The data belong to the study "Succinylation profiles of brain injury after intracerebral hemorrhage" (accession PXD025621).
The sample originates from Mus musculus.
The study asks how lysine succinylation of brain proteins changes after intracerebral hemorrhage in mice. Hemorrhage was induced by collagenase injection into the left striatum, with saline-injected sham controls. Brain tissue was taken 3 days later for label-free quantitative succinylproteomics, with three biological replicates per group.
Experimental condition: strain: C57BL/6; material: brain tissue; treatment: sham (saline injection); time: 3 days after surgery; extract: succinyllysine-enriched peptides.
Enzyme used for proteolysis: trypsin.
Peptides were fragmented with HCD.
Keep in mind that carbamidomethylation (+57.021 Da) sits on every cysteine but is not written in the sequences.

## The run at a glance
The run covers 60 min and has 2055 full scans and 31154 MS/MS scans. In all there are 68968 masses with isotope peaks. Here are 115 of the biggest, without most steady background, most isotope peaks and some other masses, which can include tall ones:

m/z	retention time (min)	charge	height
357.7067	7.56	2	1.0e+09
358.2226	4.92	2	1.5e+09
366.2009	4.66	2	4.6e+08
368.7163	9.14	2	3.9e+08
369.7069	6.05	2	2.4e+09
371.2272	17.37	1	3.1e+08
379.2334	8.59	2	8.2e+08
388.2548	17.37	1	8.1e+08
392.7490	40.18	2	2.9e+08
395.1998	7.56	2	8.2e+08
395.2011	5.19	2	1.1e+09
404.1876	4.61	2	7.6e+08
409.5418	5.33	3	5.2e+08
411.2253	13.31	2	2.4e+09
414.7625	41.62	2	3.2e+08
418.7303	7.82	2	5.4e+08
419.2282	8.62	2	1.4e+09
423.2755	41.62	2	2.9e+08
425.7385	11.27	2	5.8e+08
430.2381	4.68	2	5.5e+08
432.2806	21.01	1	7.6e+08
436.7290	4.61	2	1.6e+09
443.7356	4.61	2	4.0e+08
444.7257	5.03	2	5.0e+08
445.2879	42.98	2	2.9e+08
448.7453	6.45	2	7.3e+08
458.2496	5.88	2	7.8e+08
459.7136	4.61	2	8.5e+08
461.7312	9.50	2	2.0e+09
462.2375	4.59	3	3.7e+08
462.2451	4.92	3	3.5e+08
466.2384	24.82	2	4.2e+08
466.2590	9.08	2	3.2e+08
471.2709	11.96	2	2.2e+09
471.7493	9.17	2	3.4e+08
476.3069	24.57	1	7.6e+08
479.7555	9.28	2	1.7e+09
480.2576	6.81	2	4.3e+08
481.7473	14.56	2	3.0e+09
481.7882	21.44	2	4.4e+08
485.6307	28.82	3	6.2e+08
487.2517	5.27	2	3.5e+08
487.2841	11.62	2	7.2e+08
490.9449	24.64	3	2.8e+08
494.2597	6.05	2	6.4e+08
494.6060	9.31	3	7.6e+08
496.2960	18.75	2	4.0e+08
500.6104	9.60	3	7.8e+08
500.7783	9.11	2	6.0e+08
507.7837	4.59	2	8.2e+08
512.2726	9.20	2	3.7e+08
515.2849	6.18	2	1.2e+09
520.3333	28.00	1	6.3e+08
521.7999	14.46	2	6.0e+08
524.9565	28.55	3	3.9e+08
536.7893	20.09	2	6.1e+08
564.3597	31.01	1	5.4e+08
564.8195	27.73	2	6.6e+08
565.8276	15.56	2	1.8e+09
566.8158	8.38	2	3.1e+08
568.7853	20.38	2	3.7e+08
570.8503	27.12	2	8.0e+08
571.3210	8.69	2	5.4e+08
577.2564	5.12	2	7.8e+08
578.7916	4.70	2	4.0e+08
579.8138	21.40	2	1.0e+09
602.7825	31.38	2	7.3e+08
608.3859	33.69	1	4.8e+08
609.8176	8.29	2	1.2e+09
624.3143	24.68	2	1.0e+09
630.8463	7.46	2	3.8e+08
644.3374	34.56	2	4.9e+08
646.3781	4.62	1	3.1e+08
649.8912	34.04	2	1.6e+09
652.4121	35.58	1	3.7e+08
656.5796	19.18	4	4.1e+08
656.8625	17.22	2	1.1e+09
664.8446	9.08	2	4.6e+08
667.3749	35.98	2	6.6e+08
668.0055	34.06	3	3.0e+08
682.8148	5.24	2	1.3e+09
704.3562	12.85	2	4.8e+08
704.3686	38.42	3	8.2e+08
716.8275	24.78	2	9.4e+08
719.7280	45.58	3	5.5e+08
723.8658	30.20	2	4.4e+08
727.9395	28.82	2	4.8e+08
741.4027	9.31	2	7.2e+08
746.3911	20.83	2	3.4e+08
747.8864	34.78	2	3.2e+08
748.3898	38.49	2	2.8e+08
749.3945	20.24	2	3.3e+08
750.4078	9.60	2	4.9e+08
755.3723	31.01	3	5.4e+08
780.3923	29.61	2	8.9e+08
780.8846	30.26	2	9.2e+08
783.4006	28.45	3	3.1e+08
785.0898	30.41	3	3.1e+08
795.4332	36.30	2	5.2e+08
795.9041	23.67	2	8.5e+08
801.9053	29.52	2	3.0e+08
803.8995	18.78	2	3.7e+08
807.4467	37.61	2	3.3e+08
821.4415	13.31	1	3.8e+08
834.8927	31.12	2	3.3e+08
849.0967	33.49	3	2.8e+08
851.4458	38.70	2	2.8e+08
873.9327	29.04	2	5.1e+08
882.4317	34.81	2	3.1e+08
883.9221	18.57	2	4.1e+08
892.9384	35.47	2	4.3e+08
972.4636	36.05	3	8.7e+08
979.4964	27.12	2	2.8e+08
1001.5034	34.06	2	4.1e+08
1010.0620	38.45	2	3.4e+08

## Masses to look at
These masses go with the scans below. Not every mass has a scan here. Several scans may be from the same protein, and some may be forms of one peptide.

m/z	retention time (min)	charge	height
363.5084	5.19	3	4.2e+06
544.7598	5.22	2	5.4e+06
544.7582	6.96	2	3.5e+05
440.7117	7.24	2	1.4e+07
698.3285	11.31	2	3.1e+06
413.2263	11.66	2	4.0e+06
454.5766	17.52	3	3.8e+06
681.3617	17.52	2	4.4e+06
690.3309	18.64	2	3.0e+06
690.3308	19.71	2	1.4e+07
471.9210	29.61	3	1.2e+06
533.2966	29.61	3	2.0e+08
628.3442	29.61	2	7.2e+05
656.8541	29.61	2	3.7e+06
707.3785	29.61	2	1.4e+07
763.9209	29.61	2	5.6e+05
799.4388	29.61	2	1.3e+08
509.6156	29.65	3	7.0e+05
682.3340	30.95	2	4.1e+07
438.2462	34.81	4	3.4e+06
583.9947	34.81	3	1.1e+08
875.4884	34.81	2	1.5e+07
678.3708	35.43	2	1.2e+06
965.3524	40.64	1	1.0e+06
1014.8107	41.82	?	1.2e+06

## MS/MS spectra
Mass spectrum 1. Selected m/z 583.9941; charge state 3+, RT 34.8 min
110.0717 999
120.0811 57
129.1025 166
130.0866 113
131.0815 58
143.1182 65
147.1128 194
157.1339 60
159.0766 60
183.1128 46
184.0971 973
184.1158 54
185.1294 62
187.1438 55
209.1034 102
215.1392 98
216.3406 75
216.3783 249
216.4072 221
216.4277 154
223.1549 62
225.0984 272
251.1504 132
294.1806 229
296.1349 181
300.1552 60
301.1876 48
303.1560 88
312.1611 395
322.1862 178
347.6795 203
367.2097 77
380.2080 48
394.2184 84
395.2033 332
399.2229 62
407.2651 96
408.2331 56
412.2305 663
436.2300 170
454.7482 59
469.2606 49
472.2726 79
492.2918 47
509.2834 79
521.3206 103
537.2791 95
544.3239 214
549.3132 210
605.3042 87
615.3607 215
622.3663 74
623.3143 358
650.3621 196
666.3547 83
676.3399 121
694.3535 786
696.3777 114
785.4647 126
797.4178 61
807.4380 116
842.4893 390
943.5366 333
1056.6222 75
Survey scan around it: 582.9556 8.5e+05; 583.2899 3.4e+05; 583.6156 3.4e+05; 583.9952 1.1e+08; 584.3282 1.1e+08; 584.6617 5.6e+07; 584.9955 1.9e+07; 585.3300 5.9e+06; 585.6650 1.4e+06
Peak assignments:
mz,ion
110.07,H immonium
120.08,F immonium
129.10,y1-18
130.09,y1-17
131.08,internal-SA-28
147.11,y1
157.13,internal-AL-28
159.08,internal-SA
185.13,internal-AL
187.14,internal-LT-28
209.10,internal-AH
215.14,internal-LT
223.15,internal-HL-28
225.10,b2
251.15,internal-HL
294.18,y2
296.13,b3
300.16,internal-K[Succinyl]A
303.16,b5-18^2
312.16,b5^2
322.19,internal-IAH
347.68,b6^2
367.21,a4
395.20,b4
399.22,internal-AVK[Succinyl]
407.27,y3
454.75,b8^2
472.27,y9^2
544.32,y4
605.30,b5-18
615.36,y5
623.31,b5
666.35,a6
676.34,b6-18
694.35,b6
785.46,y7
807.44,b7
842.49,y8
943.54,y9
1056.62,y10
Peptide call: HSAVK[Succinyl]ALTGGIAHLFK
How sure: 0.99
Lower-ranked matches: none in contention
From: Dihydrolipoyl dehydrogenase, mitochondrial (Dld, O08749)

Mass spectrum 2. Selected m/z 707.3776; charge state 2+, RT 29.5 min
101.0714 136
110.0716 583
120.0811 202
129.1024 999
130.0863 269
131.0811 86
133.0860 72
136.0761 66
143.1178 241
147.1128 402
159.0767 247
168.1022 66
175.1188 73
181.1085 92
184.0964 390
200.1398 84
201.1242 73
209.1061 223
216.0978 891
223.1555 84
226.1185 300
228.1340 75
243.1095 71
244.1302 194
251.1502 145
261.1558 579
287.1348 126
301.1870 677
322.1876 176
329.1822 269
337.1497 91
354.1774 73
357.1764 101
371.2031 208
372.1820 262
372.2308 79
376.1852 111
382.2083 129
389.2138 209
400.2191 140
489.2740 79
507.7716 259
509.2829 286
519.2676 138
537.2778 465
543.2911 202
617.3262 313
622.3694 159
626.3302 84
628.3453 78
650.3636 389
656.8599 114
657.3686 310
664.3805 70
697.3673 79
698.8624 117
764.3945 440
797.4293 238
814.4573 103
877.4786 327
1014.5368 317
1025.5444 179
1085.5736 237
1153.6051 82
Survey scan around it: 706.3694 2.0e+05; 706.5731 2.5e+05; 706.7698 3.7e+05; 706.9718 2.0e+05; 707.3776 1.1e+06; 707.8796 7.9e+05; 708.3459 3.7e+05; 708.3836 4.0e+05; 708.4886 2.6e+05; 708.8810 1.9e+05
Peak assignments:
mz,ion
101.07,Q immonium
110.07,H immonium
120.08,F immonium
129.10,y1-18
130.09,y1-17
131.08,a2
147.11,y1
159.08,b2
216.10,b3
223.16,internal-HL-28
228.13,internal-GGI
243.11,internal-QN
244.13,y2-17
251.15,internal-HL
261.16,y2
301.19,a4
322.19,internal-IAH
329.18,b4
357.18,internal-K[Succinyl]Q
371.20,y3-18
376.19,internal-FK[Succinyl]
382.21,b5-18
389.21,y3
400.22,b5
489.27,internal-LFK[Succinyl]
507.77,y7^2
509.28,a6
519.27,b6-18
537.28,b6
543.29,y8^2
617.33,y4
622.37,a7
626.33,internal-HLFK[Succinyl]
628.35,y10^2
650.36,b7
656.86,y11^2
698.86,precursor-17^2
764.39,y5
797.43,b8
877.48,y6
1014.54,y7
1025.54,b9
1085.57,y8
1153.61,b10
Peptide call: TGGIAHLFK[Succinyl]QNK
How sure: 0.90
Lower-ranked matches: none in contention
From: Dihydrolipoyl dehydrogenase, mitochondrial (Dld, O08749)

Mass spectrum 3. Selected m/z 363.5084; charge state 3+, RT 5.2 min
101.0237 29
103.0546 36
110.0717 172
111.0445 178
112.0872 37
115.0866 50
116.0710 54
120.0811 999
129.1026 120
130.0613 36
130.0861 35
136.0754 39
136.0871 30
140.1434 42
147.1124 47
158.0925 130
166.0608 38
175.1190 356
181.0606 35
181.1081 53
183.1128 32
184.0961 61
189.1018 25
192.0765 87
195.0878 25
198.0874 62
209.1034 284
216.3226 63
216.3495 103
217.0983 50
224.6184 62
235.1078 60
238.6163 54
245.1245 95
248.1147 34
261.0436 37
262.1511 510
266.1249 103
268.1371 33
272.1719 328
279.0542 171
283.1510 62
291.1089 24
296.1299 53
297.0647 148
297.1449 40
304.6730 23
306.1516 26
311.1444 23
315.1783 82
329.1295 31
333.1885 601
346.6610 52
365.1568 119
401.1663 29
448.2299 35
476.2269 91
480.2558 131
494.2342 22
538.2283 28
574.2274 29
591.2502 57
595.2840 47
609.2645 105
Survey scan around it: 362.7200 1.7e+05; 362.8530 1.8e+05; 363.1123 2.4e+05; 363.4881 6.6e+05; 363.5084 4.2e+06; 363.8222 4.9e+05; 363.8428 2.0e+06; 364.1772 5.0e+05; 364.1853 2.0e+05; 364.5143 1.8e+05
Peak assignments:
mz,ion
110.07,H immonium
112.09,R-17 immonium
120.08,F immonium
158.09,y1-17
175.12,y1
181.11,a2
195.09,internal-HG
209.10,b2
238.62,b4-18^2
245.12,y2-17
248.11,b3-18
262.15,y2
266.12,b3
296.13,b5-18^2
315.18,y3-18
333.19,y3
401.17,internal-GK[Succinyl]D
476.23,b4-18
480.26,y4
494.23,b4
538.23,internal-HGK[Succinyl]D
591.25,b5-18
595.28,y5
609.26,b5
Peptide call: AHGK[Succinyl]DFASR
How sure: 0.90
Lower-ranked matches: none in contention
From: Dihydrolipoyl dehydrogenase, mitochondrial (Dld, O08749)

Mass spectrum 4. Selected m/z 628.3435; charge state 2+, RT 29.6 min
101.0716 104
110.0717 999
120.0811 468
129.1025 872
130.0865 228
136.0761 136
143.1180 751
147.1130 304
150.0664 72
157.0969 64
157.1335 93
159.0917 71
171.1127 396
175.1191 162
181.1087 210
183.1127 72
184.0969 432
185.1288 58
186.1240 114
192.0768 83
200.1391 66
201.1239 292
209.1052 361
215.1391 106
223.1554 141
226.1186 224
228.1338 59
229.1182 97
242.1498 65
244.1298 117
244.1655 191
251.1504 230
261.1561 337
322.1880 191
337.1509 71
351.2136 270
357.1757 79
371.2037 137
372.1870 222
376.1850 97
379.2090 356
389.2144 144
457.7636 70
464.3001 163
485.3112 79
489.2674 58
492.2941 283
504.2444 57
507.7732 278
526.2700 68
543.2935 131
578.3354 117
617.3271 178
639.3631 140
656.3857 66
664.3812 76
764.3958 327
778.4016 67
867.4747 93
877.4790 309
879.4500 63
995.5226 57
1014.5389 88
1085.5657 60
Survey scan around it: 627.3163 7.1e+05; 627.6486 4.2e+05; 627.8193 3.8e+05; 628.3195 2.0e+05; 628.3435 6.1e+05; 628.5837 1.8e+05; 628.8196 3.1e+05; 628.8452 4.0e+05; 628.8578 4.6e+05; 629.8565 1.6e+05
Compared with scan 2, the neutral mass is about 158.07 Da lighter. The two peak together, so the shorter may have broken off the longer in the ion source. The peaks in common include scan 2's y3, y4, y5, y6, y7, y7^2, y8 and y8^2. Shifted by that mass: scan 2's b4 to 171.11 (b2 here), b5 to 242.15 (b3 here), b6 to 379.21 (b4 here), b7 to 492.29 (b5 here), b8 to 639.36 (b6 here).
Peak assignments:
mz,ion
101.07,Q immonium
110.07,H immonium
120.08,F immonium
129.10,y1-18
130.09,y1-17
143.12,a2
147.11,y1
157.13,internal-IA-28
171.11,b2
181.11,internal-AH-28
185.13,internal-IA
209.11,internal-AH
223.16,internal-HL-28
242.15,b3
244.13,y2-17
251.15,internal-HL
261.16,y2
322.19,internal-IAH
351.21,a4
357.18,internal-K[Succinyl]Q
371.20,y3-18
372.19,y3-17
376.19,internal-FK[Succinyl]
379.21,b4
389.21,y3
464.30,a5
489.27,b8-18^2
492.29,b5
504.24,internal-FK[Succinyl]Q
507.77,y7^2
543.29,y8^2
617.33,y4
639.36,b6
764.40,y5
867.47,b7
877.48,y6
1014.54,y7
1085.57,y8
Peptide call: GIAHLFK[Succinyl]QNK
How sure: 0.90
Lower-ranked matches: none in contention
From: Dihydrolipoyl dehydrogenase, mitochondrial (Dld, O08749)

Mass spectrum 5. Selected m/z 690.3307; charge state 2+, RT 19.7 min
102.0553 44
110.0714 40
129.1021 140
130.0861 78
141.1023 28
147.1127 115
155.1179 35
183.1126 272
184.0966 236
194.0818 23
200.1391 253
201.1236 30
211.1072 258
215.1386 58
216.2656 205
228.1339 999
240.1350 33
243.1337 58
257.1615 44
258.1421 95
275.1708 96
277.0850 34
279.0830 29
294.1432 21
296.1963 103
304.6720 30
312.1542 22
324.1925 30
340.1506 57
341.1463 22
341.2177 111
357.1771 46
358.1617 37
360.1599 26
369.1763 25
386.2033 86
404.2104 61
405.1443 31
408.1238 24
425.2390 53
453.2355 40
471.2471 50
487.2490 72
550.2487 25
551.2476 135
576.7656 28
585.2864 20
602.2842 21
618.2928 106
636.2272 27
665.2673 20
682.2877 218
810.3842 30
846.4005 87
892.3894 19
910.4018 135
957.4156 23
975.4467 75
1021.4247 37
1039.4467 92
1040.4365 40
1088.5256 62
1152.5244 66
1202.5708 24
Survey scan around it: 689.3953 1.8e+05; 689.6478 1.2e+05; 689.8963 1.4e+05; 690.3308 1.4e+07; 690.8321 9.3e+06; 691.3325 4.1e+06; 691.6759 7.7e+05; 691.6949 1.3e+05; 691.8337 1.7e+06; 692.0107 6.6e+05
Peak assignments:
mz,ion
102.06,E immonium
129.10,y1-18
130.09,y1-17
147.11,y1
200.14,a2
211.11,b2-17
215.14,internal-LE-28
228.13,b2
243.13,internal-LE
257.16,y2-18
258.14,y2-17
275.17,y2
277.09,internal-M[Oxidation]E
279.08,internal-MM[Oxidation]
324.19,b3-17
340.15,internal-EK[Succinyl]-18
341.22,b3
357.18,internal-NLE
358.16,internal-EK[Succinyl]
360.16,internal-K[Succinyl]M
386.20,y3-18
404.21,y3
405.14,internal-M[Oxidation]EQ
408.12,internal-MM[Oxidation]E
453.24,b4-17
471.25,internal-LEK[Succinyl]
487.25,y4-64
551.25,y4
576.77,y8^2
585.29,internal-NLEK[Succinyl]
602.28,internal-LEK[Succinyl]M
618.29,y5-64
665.27,y5-17
682.29,y5
846.40,y6-64
892.39,y6-18
910.40,y6
975.45,y7-64
1021.42,y7-18
1039.45,y7
1088.53,y8-64
1152.52,y8
1202.57,y9-64
Peptide call: LNLEK[Succinyl]MM[Oxidation]EQK
How sure: 0.95
Lower-ranked matches: none in contention
From: Dihydrolipoyl dehydrogenase, mitochondrial (Dld, O08749)

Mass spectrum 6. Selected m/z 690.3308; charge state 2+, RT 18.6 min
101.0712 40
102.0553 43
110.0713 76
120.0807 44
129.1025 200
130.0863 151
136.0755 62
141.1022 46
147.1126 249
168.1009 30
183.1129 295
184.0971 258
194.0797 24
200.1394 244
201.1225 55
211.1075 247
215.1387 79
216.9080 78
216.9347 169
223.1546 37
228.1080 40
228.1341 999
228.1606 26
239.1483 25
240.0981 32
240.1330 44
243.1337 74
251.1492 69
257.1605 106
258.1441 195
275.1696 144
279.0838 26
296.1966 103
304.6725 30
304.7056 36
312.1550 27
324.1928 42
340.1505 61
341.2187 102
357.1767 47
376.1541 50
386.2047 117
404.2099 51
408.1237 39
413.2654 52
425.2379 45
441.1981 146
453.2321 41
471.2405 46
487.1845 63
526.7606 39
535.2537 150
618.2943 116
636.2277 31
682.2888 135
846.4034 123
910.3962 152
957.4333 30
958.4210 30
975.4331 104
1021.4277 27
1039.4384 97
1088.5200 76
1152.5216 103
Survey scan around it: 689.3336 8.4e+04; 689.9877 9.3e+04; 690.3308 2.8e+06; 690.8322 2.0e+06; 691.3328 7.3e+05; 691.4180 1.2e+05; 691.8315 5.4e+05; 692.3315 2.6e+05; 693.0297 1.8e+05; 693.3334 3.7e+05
Same precursor as scan 5. A modification may sit on another residue here, which would move the fragments between the two sites. The peaks in common include that scan's b3, y1, y2, y3, y5, y6, y7 and y8.
Peak assignments:
mz,ion
101.07,Q immonium
102.06,E immonium
129.10,y1-18
130.09,y1-17
147.11,y1
200.14,a2
211.11,b2-17
215.14,internal-LE-28
228.13,b2
243.13,internal-LE
257.16,y2-18
258.14,y2-17
275.17,y2
279.08,internal-M[Oxidation]M
324.19,b3-17
341.22,b3
357.18,internal-NLE
376.15,internal-K[Succinyl]M[Oxidation]
386.20,y3-18
404.21,y3
408.12,internal-M[Oxidation]ME
453.23,b4-17
471.24,internal-LEK[Succinyl]
535.25,y4
618.29,y5-64
682.29,y5
846.40,y6-64
910.40,y6
1021.43,y7-18
1039.44,y7
1088.52,y8-64
1152.52,y8
Peptide call: LNLEK[Succinyl]M[Oxidation]MEQK
How sure: 0.95
Lower-ranked matches: none in contention
From: Dihydrolipoyl dehydrogenase, mitochondrial (Dld, O08749)

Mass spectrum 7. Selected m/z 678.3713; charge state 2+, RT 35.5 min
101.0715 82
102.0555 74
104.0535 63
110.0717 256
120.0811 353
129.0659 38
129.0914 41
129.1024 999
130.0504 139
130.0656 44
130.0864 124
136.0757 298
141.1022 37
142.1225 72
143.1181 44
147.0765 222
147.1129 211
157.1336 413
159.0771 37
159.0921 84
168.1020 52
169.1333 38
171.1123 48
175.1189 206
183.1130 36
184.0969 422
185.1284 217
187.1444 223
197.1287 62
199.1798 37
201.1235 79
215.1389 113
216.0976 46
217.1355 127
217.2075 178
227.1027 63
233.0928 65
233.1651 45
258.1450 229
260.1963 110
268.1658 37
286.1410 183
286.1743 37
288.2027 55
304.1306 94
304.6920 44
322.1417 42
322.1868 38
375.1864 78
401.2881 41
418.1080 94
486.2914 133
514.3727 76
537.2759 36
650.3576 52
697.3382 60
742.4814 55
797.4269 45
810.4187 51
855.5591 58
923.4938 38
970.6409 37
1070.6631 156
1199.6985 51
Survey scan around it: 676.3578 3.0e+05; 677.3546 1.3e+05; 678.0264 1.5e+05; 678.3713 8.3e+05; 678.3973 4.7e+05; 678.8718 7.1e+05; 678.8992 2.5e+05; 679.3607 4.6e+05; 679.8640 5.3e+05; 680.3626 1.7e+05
Peak assignments: no ion series assigned
Peptide call: not identified

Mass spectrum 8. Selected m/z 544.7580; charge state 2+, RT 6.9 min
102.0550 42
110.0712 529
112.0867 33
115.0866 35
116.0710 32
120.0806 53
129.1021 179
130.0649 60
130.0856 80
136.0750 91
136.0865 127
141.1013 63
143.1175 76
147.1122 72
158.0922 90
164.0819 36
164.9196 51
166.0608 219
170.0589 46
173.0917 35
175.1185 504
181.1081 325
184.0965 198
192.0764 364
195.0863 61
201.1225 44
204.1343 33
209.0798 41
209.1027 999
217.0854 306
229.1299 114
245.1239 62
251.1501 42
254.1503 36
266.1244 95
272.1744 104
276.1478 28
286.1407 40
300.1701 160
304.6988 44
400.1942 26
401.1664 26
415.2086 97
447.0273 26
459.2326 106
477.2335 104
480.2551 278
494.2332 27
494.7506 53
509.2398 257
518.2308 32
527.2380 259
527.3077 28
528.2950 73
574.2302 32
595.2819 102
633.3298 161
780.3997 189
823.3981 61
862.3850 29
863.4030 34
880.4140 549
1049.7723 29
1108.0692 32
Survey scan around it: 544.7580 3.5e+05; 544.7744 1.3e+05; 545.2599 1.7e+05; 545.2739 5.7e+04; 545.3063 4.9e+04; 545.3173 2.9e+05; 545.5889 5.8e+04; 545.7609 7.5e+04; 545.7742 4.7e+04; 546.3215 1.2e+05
The same neutral mass as scan 3, at another charge, but 2 min later. The peaks in common include scan 3's b2, b3, b4, y1, y4 and y5.
Peak assignments:
mz,ion
110.07,H immonium
112.09,R-17 immonium
120.08,F immonium
158.09,y1-17
175.12,y1
181.11,a2
195.09,internal-HG
209.10,b2
245.12,y2-17
266.12,b3
286.14,internal-GK[Succinyl]
401.17,internal-GK[Succinyl]D
480.26,y4
494.23,b4
509.24,y8^2
595.28,y5
823.40,y6
880.41,y7
Peptide call: AHGK[Succinyl]DFASR
How sure: 0.90
Lower-ranked matches: none in contention
From: Dihydrolipoyl dehydrogenase, mitochondrial (Dld, O08749)

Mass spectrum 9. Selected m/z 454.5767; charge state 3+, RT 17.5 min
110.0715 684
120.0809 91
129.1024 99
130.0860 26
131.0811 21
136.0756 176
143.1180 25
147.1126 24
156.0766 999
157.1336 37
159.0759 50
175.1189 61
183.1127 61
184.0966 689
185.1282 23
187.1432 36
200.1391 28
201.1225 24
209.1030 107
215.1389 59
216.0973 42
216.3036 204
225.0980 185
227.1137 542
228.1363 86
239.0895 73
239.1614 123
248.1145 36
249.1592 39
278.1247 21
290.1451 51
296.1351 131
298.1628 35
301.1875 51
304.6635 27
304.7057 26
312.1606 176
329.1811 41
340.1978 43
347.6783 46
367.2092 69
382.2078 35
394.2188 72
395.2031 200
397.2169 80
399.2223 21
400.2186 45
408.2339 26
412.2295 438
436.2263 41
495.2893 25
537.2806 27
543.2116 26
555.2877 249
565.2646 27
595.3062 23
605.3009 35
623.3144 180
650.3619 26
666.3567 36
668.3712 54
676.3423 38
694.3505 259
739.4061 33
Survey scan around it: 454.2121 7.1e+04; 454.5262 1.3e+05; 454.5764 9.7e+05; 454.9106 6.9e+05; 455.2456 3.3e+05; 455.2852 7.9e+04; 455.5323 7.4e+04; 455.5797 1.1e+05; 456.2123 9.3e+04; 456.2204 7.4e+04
Compared with scan 1, this peptide measures about 388.25 Da lighter. Recurring here: scan 1's b2, b3, b4, b5, b5^2, b6 and b6^2. Shifted by that mass: that scan's y4 to 156.08 (y1 here), y5 to 227.11 (y2 here), y7 to 397.22 (y4 here), y9 to 555.29 (y6 here), y10 to 668.37 (y7 here).
Peak assignments:
mz,ion
110.07,H immonium
131.08,internal-SA-28
156.08,y1
157.13,internal-AL-28
159.08,internal-SA
185.13,internal-AL
187.14,internal-LT-28
209.10,y2-18
215.14,internal-LT
216.10,internal-TGG
225.10,b2
227.11,y2
278.12,b3-18
296.14,b3
312.16,b5^2
329.18,internal-LTGG
340.20,y3
347.68,b6^2
367.21,a4
395.20,b4
397.22,y4
399.22,internal-AVK[Succinyl]
537.28,y6-18
555.29,y6
605.30,b5-18
623.31,b5
650.36,y7-18
666.36,a6
668.37,y7
676.34,b6-18
694.35,b6
739.41,y8
Peptide call: HSAVK[Succinyl]ALTGGIAH
How sure: 0.90
Lower-ranked matches: none in contention
From: Dihydrolipoyl dehydrogenase, mitochondrial (Dld, O08749)

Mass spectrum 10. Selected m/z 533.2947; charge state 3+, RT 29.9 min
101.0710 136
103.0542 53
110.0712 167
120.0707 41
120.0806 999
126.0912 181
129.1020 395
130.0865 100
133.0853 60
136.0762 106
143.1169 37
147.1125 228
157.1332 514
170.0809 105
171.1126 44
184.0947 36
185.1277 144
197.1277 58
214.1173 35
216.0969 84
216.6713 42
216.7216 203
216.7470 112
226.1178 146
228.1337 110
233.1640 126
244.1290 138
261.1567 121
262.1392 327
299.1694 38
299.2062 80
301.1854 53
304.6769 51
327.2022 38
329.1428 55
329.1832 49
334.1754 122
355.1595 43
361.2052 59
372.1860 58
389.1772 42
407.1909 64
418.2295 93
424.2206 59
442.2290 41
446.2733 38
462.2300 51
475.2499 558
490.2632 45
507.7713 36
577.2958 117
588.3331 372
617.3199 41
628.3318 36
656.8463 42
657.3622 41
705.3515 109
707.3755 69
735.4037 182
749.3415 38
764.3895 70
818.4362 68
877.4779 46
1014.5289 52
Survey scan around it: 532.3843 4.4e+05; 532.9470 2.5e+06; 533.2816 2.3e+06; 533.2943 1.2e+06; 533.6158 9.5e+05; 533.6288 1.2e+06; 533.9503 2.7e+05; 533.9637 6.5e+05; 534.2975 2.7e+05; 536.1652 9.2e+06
Compared with scan 2, the neutral mass is about 184.12 Da heavier. The two peak together, so the shorter may have broken off the longer in the ion source. The peaks in common include that scan's y2, y4, y5, y6, y7, y7^2, y10^2 and y11^2.
Peak assignments:
mz,ion
101.07,Q immonium
110.07,H immonium
120.08,F immonium
129.10,y1-18
130.09,y1-17
147.11,y1
157.13,a2
185.13,b2
216.10,internal-TGG
228.13,internal-GGI
244.13,y2-17
261.16,y2
299.17,internal-GGIA
329.18,internal-LTGG
361.21,b8^2
372.19,y3-17
507.77,y7^2
617.32,y4
628.33,y10^2
656.85,y11^2
707.38,y12^2
764.39,y5
877.48,y6
1014.53,y7
Peptide call: ALTGGIAHLFK[Succinyl]QNK
How sure: 0.99
Lower-ranked matches: none in contention
From: Dihydrolipoyl dehydrogenase, mitochondrial (Dld, O08749)

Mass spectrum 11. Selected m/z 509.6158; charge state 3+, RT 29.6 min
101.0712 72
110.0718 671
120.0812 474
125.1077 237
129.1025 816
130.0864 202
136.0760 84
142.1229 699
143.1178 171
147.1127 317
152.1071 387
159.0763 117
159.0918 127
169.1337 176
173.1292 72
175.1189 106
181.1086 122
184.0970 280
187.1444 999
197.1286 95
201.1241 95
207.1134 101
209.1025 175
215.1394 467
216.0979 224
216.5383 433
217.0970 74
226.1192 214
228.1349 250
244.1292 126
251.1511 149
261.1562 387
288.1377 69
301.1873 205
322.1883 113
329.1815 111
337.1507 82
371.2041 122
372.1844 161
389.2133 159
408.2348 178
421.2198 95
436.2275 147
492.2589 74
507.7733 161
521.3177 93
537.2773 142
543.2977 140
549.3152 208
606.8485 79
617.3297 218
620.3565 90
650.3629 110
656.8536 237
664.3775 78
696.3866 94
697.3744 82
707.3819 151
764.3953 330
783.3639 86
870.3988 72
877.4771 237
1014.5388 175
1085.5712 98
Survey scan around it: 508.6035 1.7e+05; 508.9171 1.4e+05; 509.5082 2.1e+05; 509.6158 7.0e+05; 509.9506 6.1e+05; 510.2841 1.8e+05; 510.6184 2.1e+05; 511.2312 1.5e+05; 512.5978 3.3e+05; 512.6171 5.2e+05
Compared with scan 10, this peptide measures about 71.04 Da lighter. The peaks in common include scan 10's y2, y4, y5, y6, y7, y7^2, y11^2 and y12^2.
Peak assignments:
mz,ion
101.07,Q immonium
110.07,H immonium
120.08,F immonium
129.10,y1-18
130.09,y1-17
147.11,y1
159.08,internal-TG
181.11,internal-AH-28
187.14,a2
197.13,b2-18
209.10,internal-AH
215.14,b2
216.10,internal-TGG
228.13,internal-GGI
244.13,y2-17
251.15,internal-HL
261.16,y2
301.19,a4
322.19,internal-IAH
329.18,b4
371.20,y3-18
372.18,y3-17
389.21,y3
507.77,y7^2
543.30,y8^2
617.33,y4
650.36,b7
656.85,y11^2
707.38,y12^2
764.40,y5
877.48,y6
1014.54,y7
1085.57,y8
Peptide call: LTGGIAHLFK[Succinyl]QNK
How sure: 0.90
Lower-ranked matches: none in contention
From: Dihydrolipoyl dehydrogenase, mitochondrial (Dld, O08749)

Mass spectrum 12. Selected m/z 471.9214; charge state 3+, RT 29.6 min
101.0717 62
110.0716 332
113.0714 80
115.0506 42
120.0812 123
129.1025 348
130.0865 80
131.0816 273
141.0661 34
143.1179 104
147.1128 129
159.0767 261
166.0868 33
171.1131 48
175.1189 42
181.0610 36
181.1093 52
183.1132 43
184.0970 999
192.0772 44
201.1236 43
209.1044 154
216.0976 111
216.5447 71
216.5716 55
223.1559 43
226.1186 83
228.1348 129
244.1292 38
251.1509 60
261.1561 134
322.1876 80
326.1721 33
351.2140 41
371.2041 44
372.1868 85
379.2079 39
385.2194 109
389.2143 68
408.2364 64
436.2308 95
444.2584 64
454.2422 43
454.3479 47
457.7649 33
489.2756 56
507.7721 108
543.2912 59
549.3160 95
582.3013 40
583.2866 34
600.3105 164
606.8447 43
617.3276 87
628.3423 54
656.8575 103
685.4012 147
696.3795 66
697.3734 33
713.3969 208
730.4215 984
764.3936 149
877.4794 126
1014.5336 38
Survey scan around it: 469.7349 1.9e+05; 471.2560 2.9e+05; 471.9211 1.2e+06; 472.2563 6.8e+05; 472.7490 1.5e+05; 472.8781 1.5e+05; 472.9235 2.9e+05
The same neutral mass as scan 2, at another charge and at about the same time. Recurring here: that scan's y4, y5, y6, y7, y7^2, y8^2, y10^2 and y11^2.
Peak assignments:
mz,ion
101.07,Q immonium
110.07,H immonium
120.08,F immonium
129.10,y1-18
130.09,y1-17
131.08,y2^2
141.07,b2-18
147.11,y1
159.08,b2
216.10,b3
228.13,internal-GGI
244.13,y2-17
261.16,y2
322.19,internal-IAH
371.20,y3-18
372.19,y3-17
379.21,internal-GIAH
389.21,y3
507.77,y7^2
543.29,y8^2
617.33,y4
628.34,y10^2
656.86,y11^2
764.39,y5
877.48,y6
1014.53,y7
Peptide call: TGGIAHLFK[Succinyl]QNK
How sure: 0.90
Lower-ranked matches: none in contention
From: Dihydrolipoyl dehydrogenase, mitochondrial (Dld, O08749)

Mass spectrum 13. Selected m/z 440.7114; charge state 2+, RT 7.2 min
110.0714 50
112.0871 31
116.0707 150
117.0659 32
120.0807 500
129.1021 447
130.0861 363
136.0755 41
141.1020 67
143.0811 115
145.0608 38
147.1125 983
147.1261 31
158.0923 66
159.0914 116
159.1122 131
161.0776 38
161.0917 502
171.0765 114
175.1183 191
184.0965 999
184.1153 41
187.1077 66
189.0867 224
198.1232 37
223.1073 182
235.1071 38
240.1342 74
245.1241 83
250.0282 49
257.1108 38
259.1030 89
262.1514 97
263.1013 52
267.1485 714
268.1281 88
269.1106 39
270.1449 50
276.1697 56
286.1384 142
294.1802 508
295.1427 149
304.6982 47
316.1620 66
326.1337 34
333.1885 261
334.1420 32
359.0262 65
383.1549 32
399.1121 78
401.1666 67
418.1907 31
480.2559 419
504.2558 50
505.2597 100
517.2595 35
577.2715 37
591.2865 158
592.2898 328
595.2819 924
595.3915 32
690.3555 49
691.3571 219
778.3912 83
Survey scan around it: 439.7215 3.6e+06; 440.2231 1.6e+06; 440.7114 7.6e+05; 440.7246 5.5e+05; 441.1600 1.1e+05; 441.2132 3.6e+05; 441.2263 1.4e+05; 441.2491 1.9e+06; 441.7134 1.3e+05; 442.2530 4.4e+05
Against scan 8, this peptide measures about 208.09 Da lighter. The peaks in common include that scan's y1, y4 and y5. Shifted by that mass: scan 8's b4 to 286.14 (b2 here).
Peak assignments:
mz,ion
112.09,R-17 immonium
120.08,F immonium
158.09,y1-17
175.12,y1
245.12,y2-17
262.15,y2
268.13,b2-18
269.11,b2-17
286.14,b2
316.16,y3-17
333.19,y3
334.14,internal-DFA
383.15,b3-18
401.17,b3
480.26,y4
577.27,y5-18
595.28,y5
Peptide call: GK[Succinyl]DFASR
How sure: 0.90
Lower-ranked matches: none in contention
From: Dihydrolipoyl dehydrogenase, mitochondrial (Dld, O08749)

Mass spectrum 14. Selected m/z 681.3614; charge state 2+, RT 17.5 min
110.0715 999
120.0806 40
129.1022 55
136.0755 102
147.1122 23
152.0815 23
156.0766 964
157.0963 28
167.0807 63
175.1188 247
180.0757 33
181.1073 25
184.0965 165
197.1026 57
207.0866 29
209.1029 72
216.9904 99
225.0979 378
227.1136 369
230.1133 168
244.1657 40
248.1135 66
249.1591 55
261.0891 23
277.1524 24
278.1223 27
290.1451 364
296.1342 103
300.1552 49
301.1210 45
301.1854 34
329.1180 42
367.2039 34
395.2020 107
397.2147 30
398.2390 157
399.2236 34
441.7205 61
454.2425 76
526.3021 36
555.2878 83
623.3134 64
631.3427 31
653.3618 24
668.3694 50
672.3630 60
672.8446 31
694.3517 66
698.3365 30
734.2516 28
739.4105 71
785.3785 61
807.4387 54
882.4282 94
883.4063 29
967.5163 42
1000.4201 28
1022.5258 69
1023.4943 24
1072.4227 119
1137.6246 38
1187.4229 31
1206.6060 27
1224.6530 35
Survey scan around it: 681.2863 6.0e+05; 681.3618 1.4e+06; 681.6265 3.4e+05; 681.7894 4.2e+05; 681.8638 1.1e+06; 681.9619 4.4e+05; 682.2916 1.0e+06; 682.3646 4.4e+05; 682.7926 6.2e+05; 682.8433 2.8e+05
Same neutral mass as scan 9, at another charge and at about the same time. Recurring here: that scan's b5, b6, y1, y2, y4, y6, y7 and y8.
Peak assignments:
mz,ion
110.07,H immonium
156.08,y1
197.10,a2
207.09,b2-18
209.10,y2-18
225.10,b2
227.11,y2
278.12,b3-18
296.13,b3
300.16,internal-K[Succinyl]A
395.20,b4
397.21,y4
399.22,internal-AVK[Succinyl]
454.24,y5
555.29,y6
623.31,b5
668.37,y7
672.36,precursor-18^2
672.84,precursor-17^2
694.35,b6
739.41,y8
807.44,b7
967.52,y9
1022.53,b10
1137.62,y11
1224.65,y12
Peptide call: HSAVK[Succinyl]ALTGGIAH
How sure: 0.90
Lower-ranked matches: none in contention
From: Dihydrolipoyl dehydrogenase, mitochondrial (Dld, O08749)

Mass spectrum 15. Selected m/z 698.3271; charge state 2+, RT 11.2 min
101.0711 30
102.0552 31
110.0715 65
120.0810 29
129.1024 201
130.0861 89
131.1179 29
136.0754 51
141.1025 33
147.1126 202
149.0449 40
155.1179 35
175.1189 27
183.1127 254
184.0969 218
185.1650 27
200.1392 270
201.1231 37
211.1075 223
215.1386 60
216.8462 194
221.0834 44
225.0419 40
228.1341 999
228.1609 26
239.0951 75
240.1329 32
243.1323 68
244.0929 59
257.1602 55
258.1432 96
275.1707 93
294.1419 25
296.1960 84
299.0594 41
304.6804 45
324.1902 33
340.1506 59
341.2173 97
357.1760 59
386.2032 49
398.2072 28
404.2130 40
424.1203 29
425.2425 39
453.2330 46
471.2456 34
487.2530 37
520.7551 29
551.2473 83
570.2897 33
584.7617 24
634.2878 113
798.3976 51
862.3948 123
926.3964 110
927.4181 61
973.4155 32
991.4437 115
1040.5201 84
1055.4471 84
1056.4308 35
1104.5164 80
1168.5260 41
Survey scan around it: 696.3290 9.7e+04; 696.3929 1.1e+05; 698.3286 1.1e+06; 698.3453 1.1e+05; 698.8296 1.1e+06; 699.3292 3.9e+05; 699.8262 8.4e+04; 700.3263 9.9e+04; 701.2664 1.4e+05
Relative to scan 6, this peptide measures about 15.99 Da heavier. Recurring here: that scan's b2, b3, y1, y2 and y3. Shifted by that mass: scan 6's y4 to 551.25, y6 to 926.40, y7 to 1055.45, y8 to 1168.53.
Peak assignments:
mz,ion
101.07,Q immonium
102.06,E immonium
129.10,y1-18
130.09,y1-17
147.11,y1
200.14,a2
211.11,b2-17
215.14,internal-LE-28
228.13,b2
243.13,internal-LE
257.16,y2-18
258.14,y2-17
275.17,y2
324.19,b3-17
341.22,b3
357.18,internal-NLE
386.20,y3-18
404.21,y3
424.12,internal-M[Oxidation]M[Oxidation]E
453.23,b4-17
471.25,internal-LEK[Succinyl]
487.25,y4-64
551.25,y4
584.76,y8^2
634.29,y5-64
862.39,y6-64
926.40,y6
991.44,y7-64
1055.45,y7
1104.52,y8-64
1168.53,y8
Peptide call: LNLEK[Succinyl]M[Oxidation]M[Oxidation]EQK
How sure: 0.99
Lower-ranked matches: none in contention
From: Dihydrolipoyl dehydrogenase, mitochondrial (Dld, O08749)

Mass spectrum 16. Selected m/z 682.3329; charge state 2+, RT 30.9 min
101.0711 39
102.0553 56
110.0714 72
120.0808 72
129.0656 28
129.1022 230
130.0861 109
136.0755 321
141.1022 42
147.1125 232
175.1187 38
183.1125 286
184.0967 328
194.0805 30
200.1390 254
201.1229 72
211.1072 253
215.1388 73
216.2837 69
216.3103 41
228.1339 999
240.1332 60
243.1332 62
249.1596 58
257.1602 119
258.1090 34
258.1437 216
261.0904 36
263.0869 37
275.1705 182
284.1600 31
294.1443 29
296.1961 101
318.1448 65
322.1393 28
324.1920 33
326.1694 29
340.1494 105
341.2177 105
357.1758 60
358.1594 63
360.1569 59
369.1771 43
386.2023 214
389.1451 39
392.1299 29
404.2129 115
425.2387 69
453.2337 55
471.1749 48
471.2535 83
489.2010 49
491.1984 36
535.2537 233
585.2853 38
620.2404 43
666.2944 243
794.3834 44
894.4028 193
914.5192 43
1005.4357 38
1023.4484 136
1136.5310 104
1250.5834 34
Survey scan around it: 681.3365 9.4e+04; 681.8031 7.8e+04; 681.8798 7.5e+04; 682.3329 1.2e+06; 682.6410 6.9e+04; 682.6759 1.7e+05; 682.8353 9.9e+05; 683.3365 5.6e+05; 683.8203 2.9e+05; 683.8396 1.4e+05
Compared with scan 5, this peptide measures about 16.00 Da lighter. The peaks in common include that scan's b2, b3, y1, y2 and y3. Shifted by that mass: scan 5's y4 to 535.25, y5 to 666.29, y6 to 894.40, y7 to 1023.45, y8 to 1136.53.
Peak assignments:
mz,ion
101.07,Q immonium
102.06,E immonium
129.10,y1-18
130.09,y1-17
147.11,y1
200.14,a2
211.11,b2-17
215.14,internal-LE-28
228.13,b2
243.13,internal-LE
257.16,y2-18
258.11,internal-EQ
258.14,y2-17
261.09,internal-ME
263.09,internal-MM
275.17,y2
324.19,b3-17
340.15,internal-EK[Succinyl]-18
341.22,b3
357.18,internal-NLE
358.16,internal-EK[Succinyl]
360.16,internal-K[Succinyl]M
386.20,y3-18
389.15,internal-MEQ
392.13,internal-MME
404.21,y3
453.23,b4-17
489.20,internal-EK[Succinyl]M
491.20,internal-K[Succinyl]MM
535.25,y4
585.29,internal-NLEK[Succinyl]
620.24,internal-EK[Succinyl]MM
666.29,y5
894.40,y6
1005.44,y7-18
1023.45,y7
1136.53,y8
1250.58,y9
Peptide call: LNLEK[Succinyl]MMEQK
How sure: 0.99
Lower-ranked matches: none in contention
From: Dihydrolipoyl dehydrogenase, mitochondrial (Dld, O08749)

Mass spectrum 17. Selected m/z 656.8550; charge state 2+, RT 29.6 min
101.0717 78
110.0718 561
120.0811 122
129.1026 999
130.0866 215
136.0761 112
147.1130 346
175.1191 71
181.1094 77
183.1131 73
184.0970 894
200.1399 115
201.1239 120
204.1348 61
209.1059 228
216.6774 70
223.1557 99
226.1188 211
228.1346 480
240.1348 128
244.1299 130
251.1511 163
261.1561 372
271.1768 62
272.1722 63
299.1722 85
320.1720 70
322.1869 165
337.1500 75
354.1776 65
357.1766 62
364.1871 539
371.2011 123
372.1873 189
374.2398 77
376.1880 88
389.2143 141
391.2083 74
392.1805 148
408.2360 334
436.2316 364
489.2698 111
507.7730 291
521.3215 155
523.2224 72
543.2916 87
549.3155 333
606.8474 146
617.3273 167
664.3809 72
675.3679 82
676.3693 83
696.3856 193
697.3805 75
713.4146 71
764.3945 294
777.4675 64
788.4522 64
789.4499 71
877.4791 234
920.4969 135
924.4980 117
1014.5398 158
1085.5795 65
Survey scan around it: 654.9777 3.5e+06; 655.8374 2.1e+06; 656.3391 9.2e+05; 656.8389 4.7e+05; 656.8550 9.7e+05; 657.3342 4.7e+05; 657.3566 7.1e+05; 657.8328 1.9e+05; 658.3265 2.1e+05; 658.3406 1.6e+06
Compared with scan 4, this peptide measures about 57.02 Da heavier. The two peak together, so the shorter may have broken off the longer in the ion source. The peaks in common include that scan's y3, y4, y5, y6, y7, y7^2, y8 and y8^2. Moved by the same mass: scan 4's b2 to 228.13 (b3 here), b3 to 299.17 (b4 here), b4 to 436.23 (b5 here), b5 to 549.32 (b6 here), b6 to 696.39 (b7 here).
Peak assignments:
mz,ion
101.07,Q immonium
110.07,H immonium
120.08,F immonium
129.10,y1-18
130.09,y1-17
147.11,y1
181.11,internal-AH-28
200.14,a3
209.11,internal-AH
223.16,internal-HL-28
228.13,b3
244.13,y2-17
251.15,internal-HL
261.16,y2
271.18,a4
299.17,b4
322.19,internal-IAH
357.18,internal-K[Succinyl]Q
372.19,y3-17
376.19,internal-FK[Succinyl]
389.21,y3
408.24,a5
436.23,b5
489.27,internal-LFK[Succinyl]
507.77,y7^2
521.32,a6
543.29,y8^2
549.32,b6
617.33,y4
696.39,b7
764.39,y5
877.48,y6
924.50,b8
1014.54,y7
1085.58,y8
Peptide call: GGIAHLFK[Succinyl]QNK
How sure: 0.90
Lower-ranked matches: none in contention
From: Dihydrolipoyl dehydrogenase, mitochondrial (Dld, O08749)

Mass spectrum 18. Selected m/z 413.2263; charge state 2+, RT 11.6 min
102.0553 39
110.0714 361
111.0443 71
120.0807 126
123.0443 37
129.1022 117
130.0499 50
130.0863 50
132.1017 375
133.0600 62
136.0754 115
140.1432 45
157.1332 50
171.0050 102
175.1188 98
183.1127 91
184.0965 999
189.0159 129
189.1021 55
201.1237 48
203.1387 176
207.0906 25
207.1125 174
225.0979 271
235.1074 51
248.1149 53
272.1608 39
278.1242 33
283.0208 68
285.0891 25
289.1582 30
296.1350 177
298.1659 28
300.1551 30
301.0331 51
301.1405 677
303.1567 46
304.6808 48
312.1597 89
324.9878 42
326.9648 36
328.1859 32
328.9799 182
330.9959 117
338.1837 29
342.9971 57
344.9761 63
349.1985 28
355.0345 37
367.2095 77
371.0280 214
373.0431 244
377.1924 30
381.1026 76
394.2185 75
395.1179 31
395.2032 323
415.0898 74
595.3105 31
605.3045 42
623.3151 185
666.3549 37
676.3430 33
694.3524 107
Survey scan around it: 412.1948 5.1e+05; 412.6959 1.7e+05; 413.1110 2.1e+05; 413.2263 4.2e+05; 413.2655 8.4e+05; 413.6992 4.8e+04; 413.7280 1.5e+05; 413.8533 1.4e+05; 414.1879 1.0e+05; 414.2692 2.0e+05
Compared with scan 14, the neutral mass is about 536.27 Da lighter. Shared peaks include scan 14's b2, b3, b4, b5 and b6. Moved by the same mass: scan 14's y7 to 132.10 (y1 here), y8 to 203.14 (y2 here).
Peak assignments:
mz,ion
110.07,H immonium
132.10,y1
189.10,b4-18^2
203.14,y2
225.10,b2
278.12,b3-18
296.14,b3
303.16,b5-18^2
312.16,b5^2
367.21,a4
377.19,b4-18
395.20,b4
605.30,b5-18
623.32,b5
666.35,a6
676.34,b6-18
694.35,b6
Peptide call: HSAVK[Succinyl]AL
How sure: 0.90
Lower-ranked matches: none in contention
From: Dihydrolipoyl dehydrogenase, mitochondrial (Dld, O08749)

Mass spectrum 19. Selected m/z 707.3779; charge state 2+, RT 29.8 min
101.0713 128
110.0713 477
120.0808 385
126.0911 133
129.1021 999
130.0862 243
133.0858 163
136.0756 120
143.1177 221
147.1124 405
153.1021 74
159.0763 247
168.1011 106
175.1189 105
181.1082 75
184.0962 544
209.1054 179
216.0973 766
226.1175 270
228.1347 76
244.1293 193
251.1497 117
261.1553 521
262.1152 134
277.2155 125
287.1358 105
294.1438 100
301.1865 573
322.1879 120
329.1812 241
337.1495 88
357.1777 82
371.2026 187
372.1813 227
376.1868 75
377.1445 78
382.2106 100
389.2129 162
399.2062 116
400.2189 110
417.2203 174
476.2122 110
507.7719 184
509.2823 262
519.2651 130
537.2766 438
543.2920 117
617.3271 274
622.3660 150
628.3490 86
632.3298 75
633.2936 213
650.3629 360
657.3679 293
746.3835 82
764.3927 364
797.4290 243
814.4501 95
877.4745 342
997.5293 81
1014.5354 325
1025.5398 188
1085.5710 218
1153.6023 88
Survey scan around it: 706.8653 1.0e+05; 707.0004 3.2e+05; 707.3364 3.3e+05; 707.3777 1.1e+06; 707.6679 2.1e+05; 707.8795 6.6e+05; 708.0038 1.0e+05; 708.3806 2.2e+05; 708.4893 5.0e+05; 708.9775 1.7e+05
Same precursor as scan 2 and at about the same time. Recurring here: that scan's y3, y4, y5, y6, y7, y7^2, y8 and y8^2.
Peak assignments:
mz,ion
101.07,Q immonium
110.07,H immonium
120.08,F immonium
129.10,y1-18
130.09,y1-17
147.11,y1
159.08,b2
216.10,b3
228.13,internal-GGI
244.13,y2-17
251.15,internal-HL
261.16,y2
301.19,a4
322.19,internal-IAH
329.18,b4
357.18,internal-K[Succinyl]Q
371.20,y3-18
376.19,internal-FK[Succinyl]
382.21,b5-18
389.21,y3
400.22,b5
507.77,y7^2
509.28,a6
519.27,b6-18
537.28,b6
543.29,y8^2
617.33,y4
622.37,a7
650.36,b7
764.39,y5
797.43,b8
877.47,y6
1014.54,y7
1025.54,b9
1085.57,y8
1153.60,b10
Peptide call: TGGIAHLFK[Succinyl]QNK
How sure: 0.90
Lower-ranked matches: none in contention
From: Dihydrolipoyl dehydrogenase, mitochondrial (Dld, O08749)

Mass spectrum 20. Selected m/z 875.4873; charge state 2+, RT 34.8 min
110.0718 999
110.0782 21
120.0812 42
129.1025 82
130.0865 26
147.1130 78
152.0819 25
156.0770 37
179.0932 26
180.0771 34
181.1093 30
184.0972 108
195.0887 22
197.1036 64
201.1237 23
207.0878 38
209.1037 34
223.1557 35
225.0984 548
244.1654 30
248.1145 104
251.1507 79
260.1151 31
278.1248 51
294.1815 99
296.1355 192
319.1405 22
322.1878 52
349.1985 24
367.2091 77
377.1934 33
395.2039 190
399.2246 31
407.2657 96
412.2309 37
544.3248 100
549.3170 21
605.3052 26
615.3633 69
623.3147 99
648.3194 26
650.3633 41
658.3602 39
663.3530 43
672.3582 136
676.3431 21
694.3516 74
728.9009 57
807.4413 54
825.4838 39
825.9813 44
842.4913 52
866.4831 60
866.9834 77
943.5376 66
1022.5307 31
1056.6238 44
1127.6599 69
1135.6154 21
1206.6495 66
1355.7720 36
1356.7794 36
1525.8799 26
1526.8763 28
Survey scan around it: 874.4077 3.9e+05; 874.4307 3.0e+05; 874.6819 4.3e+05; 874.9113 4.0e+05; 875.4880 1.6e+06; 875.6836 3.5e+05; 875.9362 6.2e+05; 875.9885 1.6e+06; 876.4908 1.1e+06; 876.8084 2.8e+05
The same neutral mass as scan 1, at another charge and at about the same time. Shared peaks include scan 1's y1, y2, y3, y4, y5, y8, y9 and y10.
Peak assignments:
mz,ion
110.07,H immonium
120.08,F immonium
129.10,y1-18
130.09,y1-17
147.11,y1
181.11,internal-AH-28
197.10,a2
207.09,b2-18
209.10,internal-AH
223.16,internal-HL-28
225.10,b2
251.15,internal-HL
278.12,b3-18
294.18,y2
296.14,b3
322.19,internal-IAH
367.21,a4
377.19,b4-18
395.20,b4
399.22,internal-AVK[Succinyl]
407.27,y3
544.32,y4
605.31,b5-18
615.36,y5
623.31,b5
663.35,b13-18^2
672.36,b13^2
676.34,b6-18
694.35,b6
728.90,b14^2
807.44,b7
842.49,y8
866.48,precursor-18^2
866.98,precursor-18^2 13C
943.54,y9
1022.53,b10
1056.62,y10
1127.66,y11
1135.62,b11
1206.65,b12
1355.77,y12
1356.78,y12 13C
1525.88,y14
1526.88,y14 13C
Peptide call: HSAVK[Succinyl]ALTGGIAHLFK
How sure: 0.99
Lower-ranked matches: none in contention
From: Dihydrolipoyl dehydrogenase, mitochondrial (Dld, O08749)

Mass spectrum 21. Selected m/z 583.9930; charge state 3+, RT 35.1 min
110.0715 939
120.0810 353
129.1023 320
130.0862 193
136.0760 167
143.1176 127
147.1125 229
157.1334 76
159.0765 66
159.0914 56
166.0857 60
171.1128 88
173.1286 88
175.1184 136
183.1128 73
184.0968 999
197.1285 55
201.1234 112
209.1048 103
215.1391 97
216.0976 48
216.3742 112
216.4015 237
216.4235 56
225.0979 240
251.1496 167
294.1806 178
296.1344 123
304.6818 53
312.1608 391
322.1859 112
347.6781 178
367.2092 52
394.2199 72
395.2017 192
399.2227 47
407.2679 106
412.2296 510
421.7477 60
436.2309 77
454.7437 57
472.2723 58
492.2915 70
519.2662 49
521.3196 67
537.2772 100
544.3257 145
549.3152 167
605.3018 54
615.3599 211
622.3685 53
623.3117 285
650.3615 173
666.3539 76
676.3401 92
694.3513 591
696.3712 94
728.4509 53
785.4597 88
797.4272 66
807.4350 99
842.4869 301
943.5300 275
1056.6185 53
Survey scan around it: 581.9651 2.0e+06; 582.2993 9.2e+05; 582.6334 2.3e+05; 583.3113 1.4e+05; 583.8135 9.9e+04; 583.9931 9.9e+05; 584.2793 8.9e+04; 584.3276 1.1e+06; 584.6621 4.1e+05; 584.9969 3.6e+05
The same neutral mass as scan 20, in a different charge state and at about the same time. The peaks in common include that scan's y1, y2, y3, y4, y5, y8, y9 and y10.
Peak assignments:
mz,ion
110.07,H immonium
120.08,F immonium
129.10,y1-18
130.09,y1-17
143.12,internal-AV-28
147.11,y1
159.08,internal-SA
171.11,internal-AV
197.13,internal-LT-18
209.10,internal-AH
215.14,internal-LT
216.10,internal-TGG
225.10,b2
251.15,internal-HL
294.18,y2
296.13,b3
312.16,b5^2
322.19,internal-IAH
347.68,b6^2
367.21,a4
395.20,b4
399.22,internal-AVK[Succinyl]
407.27,y3
421.75,y8^2
454.74,b8^2
472.27,y9^2
544.33,y4
605.30,b5-18
615.36,y5
623.31,b5
666.35,a6
676.34,b6-18
694.35,b6
728.45,y6
785.46,y7
807.44,b7
842.49,y8
943.53,y9
1056.62,y10
Peptide call: HSAVK[Succinyl]ALTGGIAHLFK
How sure: 0.99
Lower-ranked matches: none in contention
From: Dihydrolipoyl dehydrogenase, mitochondrial (Dld, O08749)

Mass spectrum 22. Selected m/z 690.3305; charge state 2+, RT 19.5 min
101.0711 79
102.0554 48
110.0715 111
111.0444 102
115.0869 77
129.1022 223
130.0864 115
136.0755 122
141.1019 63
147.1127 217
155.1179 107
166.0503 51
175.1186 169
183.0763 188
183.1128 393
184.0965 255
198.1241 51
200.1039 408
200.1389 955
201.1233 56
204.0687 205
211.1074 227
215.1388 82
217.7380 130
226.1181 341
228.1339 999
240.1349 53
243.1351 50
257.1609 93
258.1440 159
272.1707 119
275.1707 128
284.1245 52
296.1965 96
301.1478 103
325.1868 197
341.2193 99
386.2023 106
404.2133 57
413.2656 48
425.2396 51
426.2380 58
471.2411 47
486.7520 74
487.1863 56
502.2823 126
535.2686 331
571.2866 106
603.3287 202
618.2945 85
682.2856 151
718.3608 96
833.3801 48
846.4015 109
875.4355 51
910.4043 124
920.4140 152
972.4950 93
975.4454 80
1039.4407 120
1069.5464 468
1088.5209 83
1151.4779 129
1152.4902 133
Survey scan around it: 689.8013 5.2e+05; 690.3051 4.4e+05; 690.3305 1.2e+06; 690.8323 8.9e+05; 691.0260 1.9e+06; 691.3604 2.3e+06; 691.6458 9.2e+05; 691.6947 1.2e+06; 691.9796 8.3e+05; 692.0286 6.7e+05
The same precursor as scan 5 and at about the same time. A modification may sit on another residue here, which would move the fragments between the two sites. Recurring here: that scan's b2, b3, y1, y2, y3, y5, y6 and y7.
Peak assignments:
mz,ion
101.07,Q immonium
102.06,E immonium
129.10,y1-18
130.09,y1-17
147.11,y1
200.14,a2
211.11,b2-17
228.13,b2
257.16,y2-18
258.14,y2-17
275.17,y2
341.22,b3
386.20,y3-18
404.21,y3
471.24,internal-LEK[Succinyl]
618.29,y5-64
682.29,y5
846.40,y6-64
910.40,y6
975.45,y7-64
1039.44,y7
1088.52,y8-64
Peptide call: LNLEK[Succinyl]M[Oxidation]MEQK
How sure: 0.50
Lower-ranked matches: LNLEK[Succinyl]MM[Oxidation]EQK (0.45)
From: Dihydrolipoyl dehydrogenase, mitochondrial (Dld, O08749)
Probable co-eluting peptide: AQTPQVYTIPPPREQMSK, charge 3, m/z 691.03; its peaks: b2 200.10, b3 301.15, y7 875.44, y8 972.50, y9 1069.55

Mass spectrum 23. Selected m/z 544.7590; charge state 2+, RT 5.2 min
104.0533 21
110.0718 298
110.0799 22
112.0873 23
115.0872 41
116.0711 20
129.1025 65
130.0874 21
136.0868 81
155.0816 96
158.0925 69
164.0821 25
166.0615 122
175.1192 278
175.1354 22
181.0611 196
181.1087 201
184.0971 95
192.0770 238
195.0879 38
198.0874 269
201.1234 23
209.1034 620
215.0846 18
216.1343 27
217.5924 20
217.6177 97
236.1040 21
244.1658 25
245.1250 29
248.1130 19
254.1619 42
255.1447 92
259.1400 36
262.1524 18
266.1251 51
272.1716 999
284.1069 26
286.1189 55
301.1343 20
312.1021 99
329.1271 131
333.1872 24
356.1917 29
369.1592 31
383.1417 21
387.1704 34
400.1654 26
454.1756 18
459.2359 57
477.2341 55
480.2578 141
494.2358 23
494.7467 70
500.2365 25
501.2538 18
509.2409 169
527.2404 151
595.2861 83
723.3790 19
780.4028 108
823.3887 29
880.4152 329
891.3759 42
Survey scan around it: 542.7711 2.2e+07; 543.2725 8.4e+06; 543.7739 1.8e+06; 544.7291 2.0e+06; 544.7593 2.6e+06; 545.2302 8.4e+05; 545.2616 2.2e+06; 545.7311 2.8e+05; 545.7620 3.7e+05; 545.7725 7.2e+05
Same neutral mass as scan 3, in a different charge state and at about the same time. The peaks in common include scan 3's b2, b3, b4, y1, y2, y3, y4 and y5.
Peak assignments:
mz,ion
110.07,H immonium
112.09,R-17 immonium
158.09,y1-17
175.12,y1
181.11,a2
209.10,b2
245.13,y2-17
248.11,b3-18
262.15,y2
266.13,b3
333.19,y3
480.26,y4
494.24,b4
500.24,y8-18^2
509.24,y8^2
595.29,y5
823.39,y6
880.42,y7
Peptide call: AHGK[Succinyl]DFASR
How sure: 0.90
Lower-ranked matches: none in contention
From: Dihydrolipoyl dehydrogenase, mitochondrial (Dld, O08749)

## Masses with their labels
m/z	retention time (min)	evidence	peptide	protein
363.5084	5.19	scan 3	AHGK[Succinyl]DFASR	Dld
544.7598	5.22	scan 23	AHGK[Succinyl]DFASR	Dld
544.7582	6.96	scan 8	AHGK[Succinyl]DFASR	Dld
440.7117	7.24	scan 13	GK[Succinyl]DFASR	Dld
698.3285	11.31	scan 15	LNLEK[Succinyl]M[Oxidation]M[Oxidation]EQK	Dld
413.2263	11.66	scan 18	HSAVK[Succinyl]AL	Dld
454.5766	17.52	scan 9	HSAVK[Succinyl]ALTGGIAH	Dld
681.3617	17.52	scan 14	HSAVK[Succinyl]ALTGGIAH	Dld
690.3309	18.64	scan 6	LNLEK[Succinyl]M[Oxidation]MEQK	Dld
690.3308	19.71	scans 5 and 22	LNLEK[Succinyl]MM[Oxidation]EQK	Dld
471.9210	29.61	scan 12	TGGIAHLFK[Succinyl]QNK	Dld
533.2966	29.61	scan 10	ALTGGIAHLFK[Succinyl]QNK	Dld
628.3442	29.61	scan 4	GIAHLFK[Succinyl]QNK	Dld
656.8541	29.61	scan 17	GGIAHLFK[Succinyl]QNK	Dld
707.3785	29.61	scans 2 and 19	TGGIAHLFK[Succinyl]QNK	Dld
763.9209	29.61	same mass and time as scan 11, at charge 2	LTGGIAHLFK[Succinyl]QNK	Dld
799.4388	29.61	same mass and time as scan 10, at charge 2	ALTGGIAHLFK[Succinyl]QNK	Dld
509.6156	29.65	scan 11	LTGGIAHLFK[Succinyl]QNK	Dld
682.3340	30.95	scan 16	LNLEK[Succinyl]MMEQK	Dld
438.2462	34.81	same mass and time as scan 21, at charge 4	HSAVK[Succinyl]ALTGGIAHLFK	Dld
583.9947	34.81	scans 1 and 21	HSAVK[Succinyl]ALTGGIAHLFK	Dld
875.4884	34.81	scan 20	HSAVK[Succinyl]ALTGGIAHLFK	Dld
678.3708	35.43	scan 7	unassigned	-
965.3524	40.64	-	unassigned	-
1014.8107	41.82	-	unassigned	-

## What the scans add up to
- Scans 1, 2, 3, 4, 5, 6, 8, 9, 10, 11, 12, 13, 14, 15, 16, 17, 18, 19, 20, 21, 22 and 23: 11 peptides of Dihydrolipoyl dehydrogenase, mitochondrial (Dld, O08749). These scans cover residues 101-109 and 118-146 of its 509 residues.